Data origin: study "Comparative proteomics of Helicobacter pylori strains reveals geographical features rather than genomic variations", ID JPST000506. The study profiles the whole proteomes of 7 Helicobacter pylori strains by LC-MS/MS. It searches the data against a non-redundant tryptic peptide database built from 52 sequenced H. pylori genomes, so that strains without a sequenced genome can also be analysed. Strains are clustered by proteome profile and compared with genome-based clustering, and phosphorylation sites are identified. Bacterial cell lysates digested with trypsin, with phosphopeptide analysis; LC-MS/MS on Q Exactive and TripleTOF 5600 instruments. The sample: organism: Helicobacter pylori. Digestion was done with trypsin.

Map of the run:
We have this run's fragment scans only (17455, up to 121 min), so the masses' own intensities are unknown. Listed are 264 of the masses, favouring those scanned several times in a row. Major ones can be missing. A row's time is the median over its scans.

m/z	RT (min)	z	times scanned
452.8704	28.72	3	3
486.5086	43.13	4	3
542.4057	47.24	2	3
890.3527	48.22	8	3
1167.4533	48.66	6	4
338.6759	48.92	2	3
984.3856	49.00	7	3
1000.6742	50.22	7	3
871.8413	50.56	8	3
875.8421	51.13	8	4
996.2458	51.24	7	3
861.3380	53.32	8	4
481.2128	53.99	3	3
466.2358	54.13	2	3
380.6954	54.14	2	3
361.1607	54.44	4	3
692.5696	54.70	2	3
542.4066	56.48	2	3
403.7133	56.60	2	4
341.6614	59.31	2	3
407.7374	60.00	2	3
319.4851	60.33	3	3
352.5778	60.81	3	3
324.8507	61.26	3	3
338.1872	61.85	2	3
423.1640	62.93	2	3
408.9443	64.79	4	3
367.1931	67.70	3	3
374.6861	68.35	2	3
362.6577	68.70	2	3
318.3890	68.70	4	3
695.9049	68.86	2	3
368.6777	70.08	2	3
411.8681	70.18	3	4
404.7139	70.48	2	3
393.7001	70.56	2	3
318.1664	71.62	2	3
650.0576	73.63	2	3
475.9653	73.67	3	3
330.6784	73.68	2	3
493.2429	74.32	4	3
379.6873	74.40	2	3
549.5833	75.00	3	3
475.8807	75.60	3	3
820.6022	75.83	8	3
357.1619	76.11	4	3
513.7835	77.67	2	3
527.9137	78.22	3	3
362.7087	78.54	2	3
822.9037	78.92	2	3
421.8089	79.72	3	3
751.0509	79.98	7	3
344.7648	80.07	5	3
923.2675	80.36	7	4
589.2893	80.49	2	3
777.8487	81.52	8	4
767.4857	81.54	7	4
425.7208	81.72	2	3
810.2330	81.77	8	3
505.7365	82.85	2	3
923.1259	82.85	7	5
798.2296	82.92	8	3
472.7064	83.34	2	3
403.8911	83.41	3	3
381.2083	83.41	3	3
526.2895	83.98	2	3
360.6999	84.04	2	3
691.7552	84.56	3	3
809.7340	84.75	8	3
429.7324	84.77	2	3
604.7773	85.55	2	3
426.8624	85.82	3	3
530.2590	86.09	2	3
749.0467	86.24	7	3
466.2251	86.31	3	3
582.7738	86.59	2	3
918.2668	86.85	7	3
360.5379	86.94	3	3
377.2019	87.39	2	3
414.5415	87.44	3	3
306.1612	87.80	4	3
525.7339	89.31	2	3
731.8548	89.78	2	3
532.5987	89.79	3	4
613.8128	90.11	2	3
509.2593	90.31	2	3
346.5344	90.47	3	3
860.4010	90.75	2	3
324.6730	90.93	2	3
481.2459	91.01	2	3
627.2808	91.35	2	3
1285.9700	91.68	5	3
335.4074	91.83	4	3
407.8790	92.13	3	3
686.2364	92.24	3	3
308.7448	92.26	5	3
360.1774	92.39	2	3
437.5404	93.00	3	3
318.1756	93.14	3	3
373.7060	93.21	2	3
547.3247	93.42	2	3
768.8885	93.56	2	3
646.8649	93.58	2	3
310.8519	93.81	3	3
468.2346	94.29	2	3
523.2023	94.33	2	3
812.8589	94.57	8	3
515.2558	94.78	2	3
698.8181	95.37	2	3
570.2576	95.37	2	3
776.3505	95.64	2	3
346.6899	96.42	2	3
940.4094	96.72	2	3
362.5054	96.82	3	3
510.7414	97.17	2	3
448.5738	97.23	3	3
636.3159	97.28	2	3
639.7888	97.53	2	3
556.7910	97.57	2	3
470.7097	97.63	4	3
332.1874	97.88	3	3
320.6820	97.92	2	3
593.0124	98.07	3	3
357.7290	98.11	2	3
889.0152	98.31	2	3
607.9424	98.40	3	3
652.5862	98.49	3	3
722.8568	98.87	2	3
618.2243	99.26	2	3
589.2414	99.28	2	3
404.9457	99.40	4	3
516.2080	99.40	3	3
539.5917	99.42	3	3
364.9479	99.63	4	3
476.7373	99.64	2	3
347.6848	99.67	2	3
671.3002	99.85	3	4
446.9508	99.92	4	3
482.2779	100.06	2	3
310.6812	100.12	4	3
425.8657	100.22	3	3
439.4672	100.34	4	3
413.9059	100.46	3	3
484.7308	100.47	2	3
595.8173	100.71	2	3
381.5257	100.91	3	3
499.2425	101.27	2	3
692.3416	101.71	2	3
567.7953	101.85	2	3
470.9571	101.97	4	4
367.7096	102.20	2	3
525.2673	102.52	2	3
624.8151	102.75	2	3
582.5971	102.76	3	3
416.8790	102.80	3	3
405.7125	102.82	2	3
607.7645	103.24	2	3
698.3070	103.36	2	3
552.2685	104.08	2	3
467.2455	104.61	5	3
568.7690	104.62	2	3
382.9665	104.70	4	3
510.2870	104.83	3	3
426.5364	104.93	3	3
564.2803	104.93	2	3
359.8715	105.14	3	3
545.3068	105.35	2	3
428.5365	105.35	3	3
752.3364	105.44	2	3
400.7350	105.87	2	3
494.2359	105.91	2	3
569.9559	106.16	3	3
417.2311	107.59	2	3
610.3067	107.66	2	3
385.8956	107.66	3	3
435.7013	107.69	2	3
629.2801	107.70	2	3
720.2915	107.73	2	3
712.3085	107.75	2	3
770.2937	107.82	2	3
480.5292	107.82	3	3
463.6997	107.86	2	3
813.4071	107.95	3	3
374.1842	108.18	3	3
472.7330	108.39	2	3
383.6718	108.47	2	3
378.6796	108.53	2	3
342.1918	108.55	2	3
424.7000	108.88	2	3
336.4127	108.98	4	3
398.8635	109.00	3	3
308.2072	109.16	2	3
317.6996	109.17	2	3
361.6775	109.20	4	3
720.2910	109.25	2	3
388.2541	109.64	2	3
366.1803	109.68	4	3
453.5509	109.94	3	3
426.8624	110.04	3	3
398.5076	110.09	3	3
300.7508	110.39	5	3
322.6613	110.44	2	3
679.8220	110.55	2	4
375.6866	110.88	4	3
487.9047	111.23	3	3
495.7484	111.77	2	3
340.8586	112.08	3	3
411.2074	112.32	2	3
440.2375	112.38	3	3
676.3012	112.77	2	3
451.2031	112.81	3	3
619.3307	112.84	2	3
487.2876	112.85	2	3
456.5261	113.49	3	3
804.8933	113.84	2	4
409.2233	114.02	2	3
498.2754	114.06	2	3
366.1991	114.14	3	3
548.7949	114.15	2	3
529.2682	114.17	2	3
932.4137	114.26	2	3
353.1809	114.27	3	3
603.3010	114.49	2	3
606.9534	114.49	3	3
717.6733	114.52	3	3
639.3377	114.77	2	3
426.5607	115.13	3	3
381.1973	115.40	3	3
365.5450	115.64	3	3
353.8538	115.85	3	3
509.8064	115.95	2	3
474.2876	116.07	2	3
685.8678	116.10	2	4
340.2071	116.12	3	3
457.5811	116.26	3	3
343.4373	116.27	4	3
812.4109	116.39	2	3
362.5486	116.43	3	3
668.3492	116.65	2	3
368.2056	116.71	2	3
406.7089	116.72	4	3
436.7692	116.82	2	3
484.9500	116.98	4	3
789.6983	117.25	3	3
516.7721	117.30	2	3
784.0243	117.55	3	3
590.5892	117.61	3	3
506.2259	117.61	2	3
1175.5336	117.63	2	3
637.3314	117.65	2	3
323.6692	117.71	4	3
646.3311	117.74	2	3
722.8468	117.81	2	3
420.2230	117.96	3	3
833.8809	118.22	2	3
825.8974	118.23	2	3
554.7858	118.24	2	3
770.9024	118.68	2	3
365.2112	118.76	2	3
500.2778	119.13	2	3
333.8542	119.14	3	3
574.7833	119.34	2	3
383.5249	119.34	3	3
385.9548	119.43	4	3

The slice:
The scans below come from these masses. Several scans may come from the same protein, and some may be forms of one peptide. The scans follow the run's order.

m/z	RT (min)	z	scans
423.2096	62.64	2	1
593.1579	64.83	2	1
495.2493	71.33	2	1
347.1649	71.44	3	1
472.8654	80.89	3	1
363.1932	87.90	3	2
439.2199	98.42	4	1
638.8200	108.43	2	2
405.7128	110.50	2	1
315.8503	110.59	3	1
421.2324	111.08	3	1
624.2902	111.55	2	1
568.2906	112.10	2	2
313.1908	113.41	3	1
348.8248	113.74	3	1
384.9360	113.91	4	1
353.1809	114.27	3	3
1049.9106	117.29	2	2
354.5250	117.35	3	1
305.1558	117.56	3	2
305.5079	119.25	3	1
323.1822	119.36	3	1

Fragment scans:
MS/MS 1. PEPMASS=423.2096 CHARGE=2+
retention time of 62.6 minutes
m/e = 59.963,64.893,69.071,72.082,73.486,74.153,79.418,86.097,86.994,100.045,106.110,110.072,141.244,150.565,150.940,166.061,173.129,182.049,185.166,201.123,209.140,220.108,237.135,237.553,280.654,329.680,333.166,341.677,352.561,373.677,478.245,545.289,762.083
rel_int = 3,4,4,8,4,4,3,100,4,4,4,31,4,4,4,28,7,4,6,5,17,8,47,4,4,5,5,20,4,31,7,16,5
Fragment assignments: 478.245: y4 | 373.677: y6++ | 237.135: b2 | 545.289: y5-CH4SO | 341.677: y6-CH4SO++ | 209.140: a2 | 72.082: immonium V | 110.072: immonium H
Possible sequences:
* VHMVM[Oxidation]GR (90%)

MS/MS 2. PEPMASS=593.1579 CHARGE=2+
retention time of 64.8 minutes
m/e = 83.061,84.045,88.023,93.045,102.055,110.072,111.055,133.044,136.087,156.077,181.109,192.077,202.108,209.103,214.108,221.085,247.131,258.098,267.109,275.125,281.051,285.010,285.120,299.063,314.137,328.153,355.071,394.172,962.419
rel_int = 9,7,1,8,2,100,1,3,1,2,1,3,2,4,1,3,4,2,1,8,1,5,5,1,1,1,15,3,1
Fragment assignments: none made
Possible sequences: no confident match

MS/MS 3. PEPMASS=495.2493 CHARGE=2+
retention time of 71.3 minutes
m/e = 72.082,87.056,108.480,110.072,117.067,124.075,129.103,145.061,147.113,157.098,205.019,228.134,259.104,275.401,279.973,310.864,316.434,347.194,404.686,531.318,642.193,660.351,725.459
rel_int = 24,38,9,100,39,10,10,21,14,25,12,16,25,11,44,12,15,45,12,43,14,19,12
Fragment assignments: 147.113: y1 | 347.194: y3 | 531.318: y5 | 660.351: y6 | 145.061: b2 | 259.104: b3 | 129.103: y1-H2O | 117.067: a2 | 87.056: immonium N
Possible sequences:
* SGNAEAIAEK (99%)

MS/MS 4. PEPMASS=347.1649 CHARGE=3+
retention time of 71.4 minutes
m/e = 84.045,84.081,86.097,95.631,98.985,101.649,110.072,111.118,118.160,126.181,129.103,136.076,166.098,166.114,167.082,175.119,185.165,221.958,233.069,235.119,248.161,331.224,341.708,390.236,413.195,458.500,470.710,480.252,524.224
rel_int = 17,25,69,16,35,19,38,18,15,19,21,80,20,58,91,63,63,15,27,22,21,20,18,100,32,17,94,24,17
Fragment assignments: 175.119: y1 | 331.224: y2 | 166.114: y2++ | 413.195: y6++ | 470.710: y7++ | 136.076: immonium Y
Possible sequences:
* VDDYTDRR (95%)

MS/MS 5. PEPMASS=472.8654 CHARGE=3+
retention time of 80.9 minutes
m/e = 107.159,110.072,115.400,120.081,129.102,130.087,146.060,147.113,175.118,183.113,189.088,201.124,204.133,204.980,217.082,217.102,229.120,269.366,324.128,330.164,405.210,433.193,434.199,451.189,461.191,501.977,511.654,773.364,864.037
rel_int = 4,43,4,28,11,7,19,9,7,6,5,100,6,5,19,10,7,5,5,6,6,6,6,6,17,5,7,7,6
Fragment assignments: 147.113: y1 | 451.189: y7++ | 229.120: b2 | 330.164: b3 | 129.102: y1-H2O | 130.087: y1-NH3 | 201.124: a2
Possible sequences:
* DLTDAGM[Oxidation]M[Oxidation]DC[Carbamidomethyl]KK (90%)

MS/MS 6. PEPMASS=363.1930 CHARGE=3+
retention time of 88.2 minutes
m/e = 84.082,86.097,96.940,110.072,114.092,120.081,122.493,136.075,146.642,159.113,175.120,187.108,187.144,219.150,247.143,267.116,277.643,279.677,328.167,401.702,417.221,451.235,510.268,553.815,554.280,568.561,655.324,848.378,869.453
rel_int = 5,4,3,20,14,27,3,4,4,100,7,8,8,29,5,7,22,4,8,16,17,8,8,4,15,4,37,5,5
Fragment assignments: 175.120: y1 | 417.221: y3 | 554.280: y4 | 277.643: y4++ | 655.324: y5 | 328.167: y5++ | 401.702: y6++ | 451.235: y7++ | 187.108: b2 | 159.113: a2 | 219.150: internal VF-CO | 247.143: internal VF | 110.072: immonium H | 120.081: immonium F
Possible sequences:
* SVVFTHNQR (99%)

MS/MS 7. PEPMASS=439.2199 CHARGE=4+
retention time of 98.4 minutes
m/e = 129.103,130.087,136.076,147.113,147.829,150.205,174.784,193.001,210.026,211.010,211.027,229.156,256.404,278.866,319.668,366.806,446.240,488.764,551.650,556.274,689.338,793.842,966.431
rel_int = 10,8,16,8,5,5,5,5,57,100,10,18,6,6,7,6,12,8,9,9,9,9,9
Fragment assignments: none made
Possible sequences: no reliable match

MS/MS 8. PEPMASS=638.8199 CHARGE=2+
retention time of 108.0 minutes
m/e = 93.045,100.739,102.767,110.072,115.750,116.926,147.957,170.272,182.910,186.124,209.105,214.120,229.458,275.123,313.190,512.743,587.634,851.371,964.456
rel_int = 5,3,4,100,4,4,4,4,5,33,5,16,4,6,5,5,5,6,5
Fragment assignments: 851.371: y7 | 964.456: y8 | 214.120: b2 | 313.190: b3 | 186.124: a2
Possible sequences:
* NVVITQGNEM[Oxidation]R (90%)

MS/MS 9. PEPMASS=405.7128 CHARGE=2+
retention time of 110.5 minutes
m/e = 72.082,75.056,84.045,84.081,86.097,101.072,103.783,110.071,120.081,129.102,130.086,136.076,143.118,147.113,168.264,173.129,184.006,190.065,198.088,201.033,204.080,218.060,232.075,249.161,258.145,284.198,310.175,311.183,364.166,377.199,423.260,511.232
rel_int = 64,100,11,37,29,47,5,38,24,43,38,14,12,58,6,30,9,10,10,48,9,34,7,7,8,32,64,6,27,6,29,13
Fragment assignments: 147.113: y1 | 310.175: y2 | 423.260: y3 | 377.199: y6++ | 218.060: b2 | 129.102: y1-H2O | 130.086: y1-NH3 | 190.065: a2 | 284.198: internal AVL | 72.082: immonium V | 84.081: immonium K-NH3 | 86.097: immonium L/I | 136.076: immonium Y
Possible sequences:
* GC[Carbamidomethyl]AVLYK (95%)

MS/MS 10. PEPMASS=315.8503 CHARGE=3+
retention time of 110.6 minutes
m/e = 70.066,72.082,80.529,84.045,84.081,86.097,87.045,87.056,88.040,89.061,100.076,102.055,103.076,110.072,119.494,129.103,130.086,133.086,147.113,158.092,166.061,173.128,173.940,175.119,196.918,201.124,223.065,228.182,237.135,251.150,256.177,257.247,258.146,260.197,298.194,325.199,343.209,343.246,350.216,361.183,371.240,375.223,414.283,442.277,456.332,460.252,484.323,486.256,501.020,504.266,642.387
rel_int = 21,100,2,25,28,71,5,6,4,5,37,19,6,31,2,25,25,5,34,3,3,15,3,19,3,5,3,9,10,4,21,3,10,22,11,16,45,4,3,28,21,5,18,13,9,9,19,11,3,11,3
Fragment assignments: 147.113: y1 | 260.197: y2 | 375.223: y3 | 504.266: y4 | 256.177: b2 | 343.209: b3 | 442.277: b4 | 129.103: y1-H2O | 130.086: y1-NH3 | 486.256: y4-H2O | 325.199: b3-H2O | 228.182: a2 | 414.283: a4 | 72.082: immonium V | 84.045: immonium E-H2O | 84.081: immonium K-NH3 | 86.097: immonium L/I | 88.040: immonium D | 102.055: immonium E
Possible sequences:
* RVSVEDIK (99%)

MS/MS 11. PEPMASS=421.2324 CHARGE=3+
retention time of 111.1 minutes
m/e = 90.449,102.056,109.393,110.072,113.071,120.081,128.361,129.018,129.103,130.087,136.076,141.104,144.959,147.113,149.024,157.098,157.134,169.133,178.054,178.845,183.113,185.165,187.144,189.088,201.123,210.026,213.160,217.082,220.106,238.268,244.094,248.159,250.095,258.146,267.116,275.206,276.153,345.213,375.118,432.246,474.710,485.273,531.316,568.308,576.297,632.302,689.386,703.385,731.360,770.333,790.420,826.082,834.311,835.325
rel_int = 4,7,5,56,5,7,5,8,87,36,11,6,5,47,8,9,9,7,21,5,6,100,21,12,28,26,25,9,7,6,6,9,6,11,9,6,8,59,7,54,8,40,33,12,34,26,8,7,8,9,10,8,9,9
Fragment assignments: 147.113: y1 | 248.159: y2 | 345.213: y3 | 432.246: y4 | 531.316: y5 | 485.273: b5 | 632.302: b6 | 129.103: y1-H2O | 130.087: y1-NH3 | 141.104: b3-H2O++ | 568.308: b6-CH4SO | 244.094: internal GAD
Possible sequences:
* KLGADM[Oxidation]VVSPTK (99%)

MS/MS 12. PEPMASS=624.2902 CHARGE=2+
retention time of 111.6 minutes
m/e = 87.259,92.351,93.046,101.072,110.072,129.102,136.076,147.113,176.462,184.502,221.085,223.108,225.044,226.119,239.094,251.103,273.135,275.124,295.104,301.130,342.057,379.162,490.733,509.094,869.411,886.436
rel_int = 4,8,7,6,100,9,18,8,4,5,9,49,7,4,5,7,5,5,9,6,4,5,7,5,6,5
Fragment assignments: 147.113: y1 | 869.411: y7 | 251.103: b2 | 379.162: b3 | 129.102: y1-H2O | 490.733: y8-NH3++ | 223.108: a2 | 101.072: immonium Q | 136.076: immonium Y
Possible sequences:
* SYQMDYANKK (90%)

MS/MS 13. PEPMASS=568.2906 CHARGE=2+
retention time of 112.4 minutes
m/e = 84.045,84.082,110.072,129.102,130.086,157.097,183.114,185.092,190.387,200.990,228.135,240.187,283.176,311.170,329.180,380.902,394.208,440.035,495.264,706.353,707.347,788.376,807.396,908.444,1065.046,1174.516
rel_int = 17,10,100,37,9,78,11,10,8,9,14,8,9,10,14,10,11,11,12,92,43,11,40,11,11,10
Fragment assignments: 495.264: y4 | 706.353: y6 | 807.396: y7 | 908.444: y8 | 157.097: b2 | 228.135: b3 | 329.180: b4 | 130.086: y1-NH3 | 311.170: b4-H2O | 129.102: a2 | 84.082: immonium K-NH3
Possible sequences:
* VGATTPNSFNK (99%)

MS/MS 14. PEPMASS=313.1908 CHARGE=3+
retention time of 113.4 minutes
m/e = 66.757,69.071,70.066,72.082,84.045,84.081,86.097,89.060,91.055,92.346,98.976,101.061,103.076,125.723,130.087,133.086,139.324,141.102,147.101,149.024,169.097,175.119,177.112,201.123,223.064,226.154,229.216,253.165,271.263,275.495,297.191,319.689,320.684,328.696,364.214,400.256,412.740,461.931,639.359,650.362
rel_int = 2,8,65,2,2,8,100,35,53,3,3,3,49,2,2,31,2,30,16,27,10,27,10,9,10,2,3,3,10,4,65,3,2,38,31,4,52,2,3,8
Fragment assignments: 175.119: y1 | 328.696: y5++ | 364.214: y6++ | 412.740: y7++ | 275.495: y7+++ | 639.359: y5-NH3 | 319.689: y5-H2O++ | 141.102: internal PA-CO | 169.097: internal PA | 650.362: internal PAPLRD | 70.066: immonium P | 86.097: immonium L/I
Possible sequences:
* IPAPLRDR (95%)

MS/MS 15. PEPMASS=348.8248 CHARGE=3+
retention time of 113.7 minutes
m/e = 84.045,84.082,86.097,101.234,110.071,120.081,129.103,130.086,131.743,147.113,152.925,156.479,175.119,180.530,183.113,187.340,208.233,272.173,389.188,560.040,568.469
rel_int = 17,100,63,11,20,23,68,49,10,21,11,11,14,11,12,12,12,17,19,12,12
Fragment assignments: none made
Possible sequences: no confident match

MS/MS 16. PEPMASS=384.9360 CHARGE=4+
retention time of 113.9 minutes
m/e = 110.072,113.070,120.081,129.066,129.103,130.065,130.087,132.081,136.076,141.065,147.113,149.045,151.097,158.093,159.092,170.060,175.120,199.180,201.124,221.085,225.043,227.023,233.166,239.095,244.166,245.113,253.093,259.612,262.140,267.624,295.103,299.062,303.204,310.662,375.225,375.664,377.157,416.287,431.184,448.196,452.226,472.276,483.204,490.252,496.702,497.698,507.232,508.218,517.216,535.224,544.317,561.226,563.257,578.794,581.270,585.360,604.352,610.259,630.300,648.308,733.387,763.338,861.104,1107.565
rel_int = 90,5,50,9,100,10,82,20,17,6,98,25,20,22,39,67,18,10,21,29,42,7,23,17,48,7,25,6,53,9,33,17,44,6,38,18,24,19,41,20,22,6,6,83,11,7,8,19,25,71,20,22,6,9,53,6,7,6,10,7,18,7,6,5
Fragment assignments: 147.113: y1 | 303.204: y3 | 416.287: y4 | 733.387: y7 | 578.794: y11++ | 129.066: b2 | 431.184: b9++ | 496.702: b10++ | 561.226: b11++ | 129.103: y1-H2O | 130.087: y1-NH3 | 110.072: immonium H
Possible sequences:
* GADHSAQHGMELGVK (99%)

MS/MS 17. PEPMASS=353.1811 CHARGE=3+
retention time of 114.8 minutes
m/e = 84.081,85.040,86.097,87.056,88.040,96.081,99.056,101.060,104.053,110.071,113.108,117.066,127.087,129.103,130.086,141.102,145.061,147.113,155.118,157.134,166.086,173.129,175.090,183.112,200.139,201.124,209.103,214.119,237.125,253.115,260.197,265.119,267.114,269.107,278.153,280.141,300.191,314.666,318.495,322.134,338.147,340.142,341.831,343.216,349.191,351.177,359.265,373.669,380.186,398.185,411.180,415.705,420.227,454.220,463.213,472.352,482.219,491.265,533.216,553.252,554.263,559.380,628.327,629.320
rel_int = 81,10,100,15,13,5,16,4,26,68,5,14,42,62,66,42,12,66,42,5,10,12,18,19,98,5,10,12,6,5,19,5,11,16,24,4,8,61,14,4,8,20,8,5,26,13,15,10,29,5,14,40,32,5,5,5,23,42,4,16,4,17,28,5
Fragment assignments: 147.113: y1 | 278.153: y2 | 349.191: y3 | 420.227: y4 | 491.265: y5 | 628.327: y6 | 314.666: y6++ | 380.186: y7++ | 415.705: y8++ | 129.103: y1-H2O | 130.086: y1-NH3 | 87.056: a1 | 200.139: a2 | 209.103: internal HA | 214.119: internal AAA | 269.107: internal MH | 280.141: internal HAA | 340.142: internal AMH | 351.177: internal HAAA | 411.180: internal AMHA | 84.081: immonium K-NH3 | 86.097: immonium L/I | 104.053: immonium M | 110.071: immonium H
Possible sequences:
* NIAMHAAAMK (99%)

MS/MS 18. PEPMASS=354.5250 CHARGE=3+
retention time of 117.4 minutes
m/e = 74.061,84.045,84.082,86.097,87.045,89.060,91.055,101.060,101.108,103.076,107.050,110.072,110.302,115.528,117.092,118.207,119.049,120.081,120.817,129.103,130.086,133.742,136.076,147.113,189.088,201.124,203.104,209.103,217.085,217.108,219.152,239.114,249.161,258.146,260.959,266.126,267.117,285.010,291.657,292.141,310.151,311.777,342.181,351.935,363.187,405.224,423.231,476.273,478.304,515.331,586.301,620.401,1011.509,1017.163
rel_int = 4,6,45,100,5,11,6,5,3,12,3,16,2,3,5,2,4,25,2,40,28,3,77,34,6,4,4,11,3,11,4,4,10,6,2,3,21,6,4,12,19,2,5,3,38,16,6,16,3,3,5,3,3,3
Fragment assignments: 147.113: y1 | 74.061: y1++ | 363.187: y3 | 476.273: y4 | 209.103: b2 | 310.151: b3 | 423.231: b4 | 586.301: b5 | 129.103: y1-H2O | 130.086: y1-NH3 | 258.146: y2-H2O | 292.141: b3-H2O | 405.224: b4-H2O | 201.124: internal IS | 239.114: internal HT | 84.045: immonium E-H2O | 84.082: immonium K-NH3 | 86.097: immonium L/I | 101.108: immonium K | 110.072: immonium H | 136.076: immonium Y
Possible sequences:
* AHTLYISEK (98%)

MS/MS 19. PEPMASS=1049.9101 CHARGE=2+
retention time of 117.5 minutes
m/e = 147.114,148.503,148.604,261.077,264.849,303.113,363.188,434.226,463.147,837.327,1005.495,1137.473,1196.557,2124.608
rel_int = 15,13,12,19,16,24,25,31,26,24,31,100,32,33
Fragment assignments: 147.114: y1 | 363.188: y3 | 434.226: y4 | 1137.473: y10 | 303.113: b3 | 463.147: b4
Possible sequences:
* AC[Carbamidomethyl]AC[Carbamidomethyl]NEQQGEEMQEASEK (90%)

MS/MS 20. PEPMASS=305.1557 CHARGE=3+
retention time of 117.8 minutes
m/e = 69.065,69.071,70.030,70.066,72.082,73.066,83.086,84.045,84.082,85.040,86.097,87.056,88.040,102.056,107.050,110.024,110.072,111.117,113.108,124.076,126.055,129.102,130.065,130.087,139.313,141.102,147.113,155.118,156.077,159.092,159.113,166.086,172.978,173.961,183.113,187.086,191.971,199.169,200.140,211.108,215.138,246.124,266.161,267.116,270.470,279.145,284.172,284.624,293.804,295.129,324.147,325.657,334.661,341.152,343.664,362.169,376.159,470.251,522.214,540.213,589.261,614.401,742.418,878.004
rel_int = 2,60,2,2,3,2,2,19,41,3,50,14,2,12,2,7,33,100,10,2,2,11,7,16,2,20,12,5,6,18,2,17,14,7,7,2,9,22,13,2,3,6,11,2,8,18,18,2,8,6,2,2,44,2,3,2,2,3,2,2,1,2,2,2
Fragment assignments: 147.113: y1 | 284.172: y2 | 470.251: y3 | 279.145: y4++ | 343.664: y5++ | 129.102: y1-H2O | 130.087: y1-NH3 | 266.161: y2-H2O | 334.661: y5-H2O++ | 211.108: b2-NH3 | 87.056: a1 | 200.140: a2 | 84.045: immonium E-H2O | 84.082: immonium K-NH3 | 86.097: immonium L/I | 102.056: immonium E | 110.072: immonium H | 159.092: immonium W
Possible sequences:
* NLESWHK (90%)

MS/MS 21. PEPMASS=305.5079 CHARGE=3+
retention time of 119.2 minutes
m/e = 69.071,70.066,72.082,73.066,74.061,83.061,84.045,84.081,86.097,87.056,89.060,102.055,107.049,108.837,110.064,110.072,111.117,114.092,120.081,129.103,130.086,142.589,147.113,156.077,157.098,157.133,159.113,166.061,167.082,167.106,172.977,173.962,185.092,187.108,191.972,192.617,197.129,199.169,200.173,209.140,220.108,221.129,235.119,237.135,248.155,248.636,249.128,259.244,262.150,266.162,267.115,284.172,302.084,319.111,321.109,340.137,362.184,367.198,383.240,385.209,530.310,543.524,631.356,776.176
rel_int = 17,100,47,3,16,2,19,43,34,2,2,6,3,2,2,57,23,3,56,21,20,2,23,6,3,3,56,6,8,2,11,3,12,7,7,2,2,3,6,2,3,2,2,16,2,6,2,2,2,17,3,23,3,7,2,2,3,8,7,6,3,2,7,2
Fragment assignments: 147.113: y1 | 74.061: y1++ | 284.172: y2 | 142.589: y2++ | 383.240: y3 | 530.310: y4 | 185.092: b2 | 385.209: b4 | 129.103: y1-H2O | 130.086: y1-NH3 | 266.162: y2-H2O | 167.082: b2-H2O | 367.198: b4-H2O | 157.098: a2 | 159.113: internal SV-CO | 187.108: internal SV | 209.140: internal VH-CO | 237.135: internal VH | 70.066: immonium P | 72.082: immonium V | 84.081: immonium K-NH3 | 110.072: immonium H | 120.081: immonium F
Possible sequences:
* PSVTFVHK (98%)

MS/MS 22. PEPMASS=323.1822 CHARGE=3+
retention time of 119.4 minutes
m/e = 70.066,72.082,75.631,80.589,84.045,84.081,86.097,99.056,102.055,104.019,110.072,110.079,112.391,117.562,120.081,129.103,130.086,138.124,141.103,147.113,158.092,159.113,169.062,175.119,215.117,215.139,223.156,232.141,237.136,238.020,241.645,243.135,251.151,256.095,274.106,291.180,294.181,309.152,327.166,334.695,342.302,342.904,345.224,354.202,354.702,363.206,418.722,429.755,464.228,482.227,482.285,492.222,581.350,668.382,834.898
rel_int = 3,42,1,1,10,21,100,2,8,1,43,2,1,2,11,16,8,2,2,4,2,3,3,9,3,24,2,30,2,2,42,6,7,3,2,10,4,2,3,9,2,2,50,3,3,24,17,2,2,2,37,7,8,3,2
Fragment assignments: 175.119: y1 | 232.141: y2 | 345.224: y3 | 482.285: y4 | 241.645: y4++ | 581.350: y5 | 291.180: y5++ | 668.382: y6 | 334.695: y6++ | 363.206: y7++ | 243.135: b2 | 158.092: y1-NH3 | 354.202: y7-H2O++ | 418.722: y8-H2O++ | 215.139: a2 | 223.156: internal HL-CO | 237.136: internal VH | 251.151: internal HL | 256.095: internal EGS-H2O | 274.106: internal EGS | 72.082: immonium V | 84.045: immonium E-H2O | 86.097: immonium L/I | 102.055: immonium E | 110.072: immonium H
Possible sequences:
* LEGSVHLGR (99%)

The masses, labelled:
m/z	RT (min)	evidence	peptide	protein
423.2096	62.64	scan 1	VHMVM[Oxidation]GR	Outer membrane beta-barrel protein HofC (A0A1Q9JBT2)
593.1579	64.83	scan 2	unknown	-
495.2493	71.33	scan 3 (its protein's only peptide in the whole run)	SGNAEAIAEK	fldA (rests on one peptide)
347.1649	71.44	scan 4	VDDYTDRR	HP_1445 (or a close relative)
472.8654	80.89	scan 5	DLTDAGM[Oxidation]M[Oxidation]DC[Carbamidomethyl]KK	tsf
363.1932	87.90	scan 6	SVVFTHNQR	a variant or close relative of Diaminohydroxyphosphoribosylaminopyrimidine deaminase / 5-amino-6-(5-phosphoribosylamino)uracil reductase (A0A6F8EFU3)
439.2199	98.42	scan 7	unknown	-
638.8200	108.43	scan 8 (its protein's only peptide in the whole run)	NVVITQGNEM[Oxidation]R	hypA (rests on one peptide)
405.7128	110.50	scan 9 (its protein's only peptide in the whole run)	GC[Carbamidomethyl]AVLYK	glyQ (rests on one peptide)
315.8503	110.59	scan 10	RVSVEDIK	Acriflavin resistance protein (A0AB36KC38)
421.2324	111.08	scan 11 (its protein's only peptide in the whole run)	KLGADM[Oxidation]VVSPTK	Potassium channel protein (A0A1V3A3V3) (rests on one peptide)
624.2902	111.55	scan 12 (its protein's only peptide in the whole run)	SYQMDYANKK	a variant or close relative of hemB (rests on one peptide)
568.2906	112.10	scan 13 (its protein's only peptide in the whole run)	VGATTPNSFNK	a variant or close relative of ligA (rests on one peptide)
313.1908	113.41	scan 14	IPAPLRDR	lon
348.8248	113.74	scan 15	unknown	-
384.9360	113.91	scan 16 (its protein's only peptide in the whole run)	GADHSAQHGMELGVK	SabA N-terminal extracellular adhesion domain-containing protein (A0A2T6SV46) (rests on one peptide)
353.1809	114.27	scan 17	NIAMHAAAMK	tsf
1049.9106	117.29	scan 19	AC[Carbamidomethyl]AC[Carbamidomethyl]NEQQGEEMQEASEK	a variant or close relative of grpE
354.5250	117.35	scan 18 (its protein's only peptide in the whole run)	AHTLYISEK	PZ8b (A0AAC8SB44) (rests on one peptide)
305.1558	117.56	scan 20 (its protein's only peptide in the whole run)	NLESWHK	a variant or close relative of surE (rests on one peptide)
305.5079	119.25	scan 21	PSVTFVHK	icd
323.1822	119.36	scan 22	LEGSVHLGR	Outer membrane beta-barrel protein HofC (A0A1Q9JBT2)

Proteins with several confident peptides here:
- Scans 1 and 22: 2 peptides of Outer membrane beta-barrel protein HofC (BIZ48_07650, A0A1Q9JBT2). These scans cover residues 70-78 and 188-194 of its 528 residues.
- Scans 5 and 17: 2 peptides of Elongation factor Ts (tsf, P55975). These scans cover residues 14-25 and 187-196 of its 355 residues.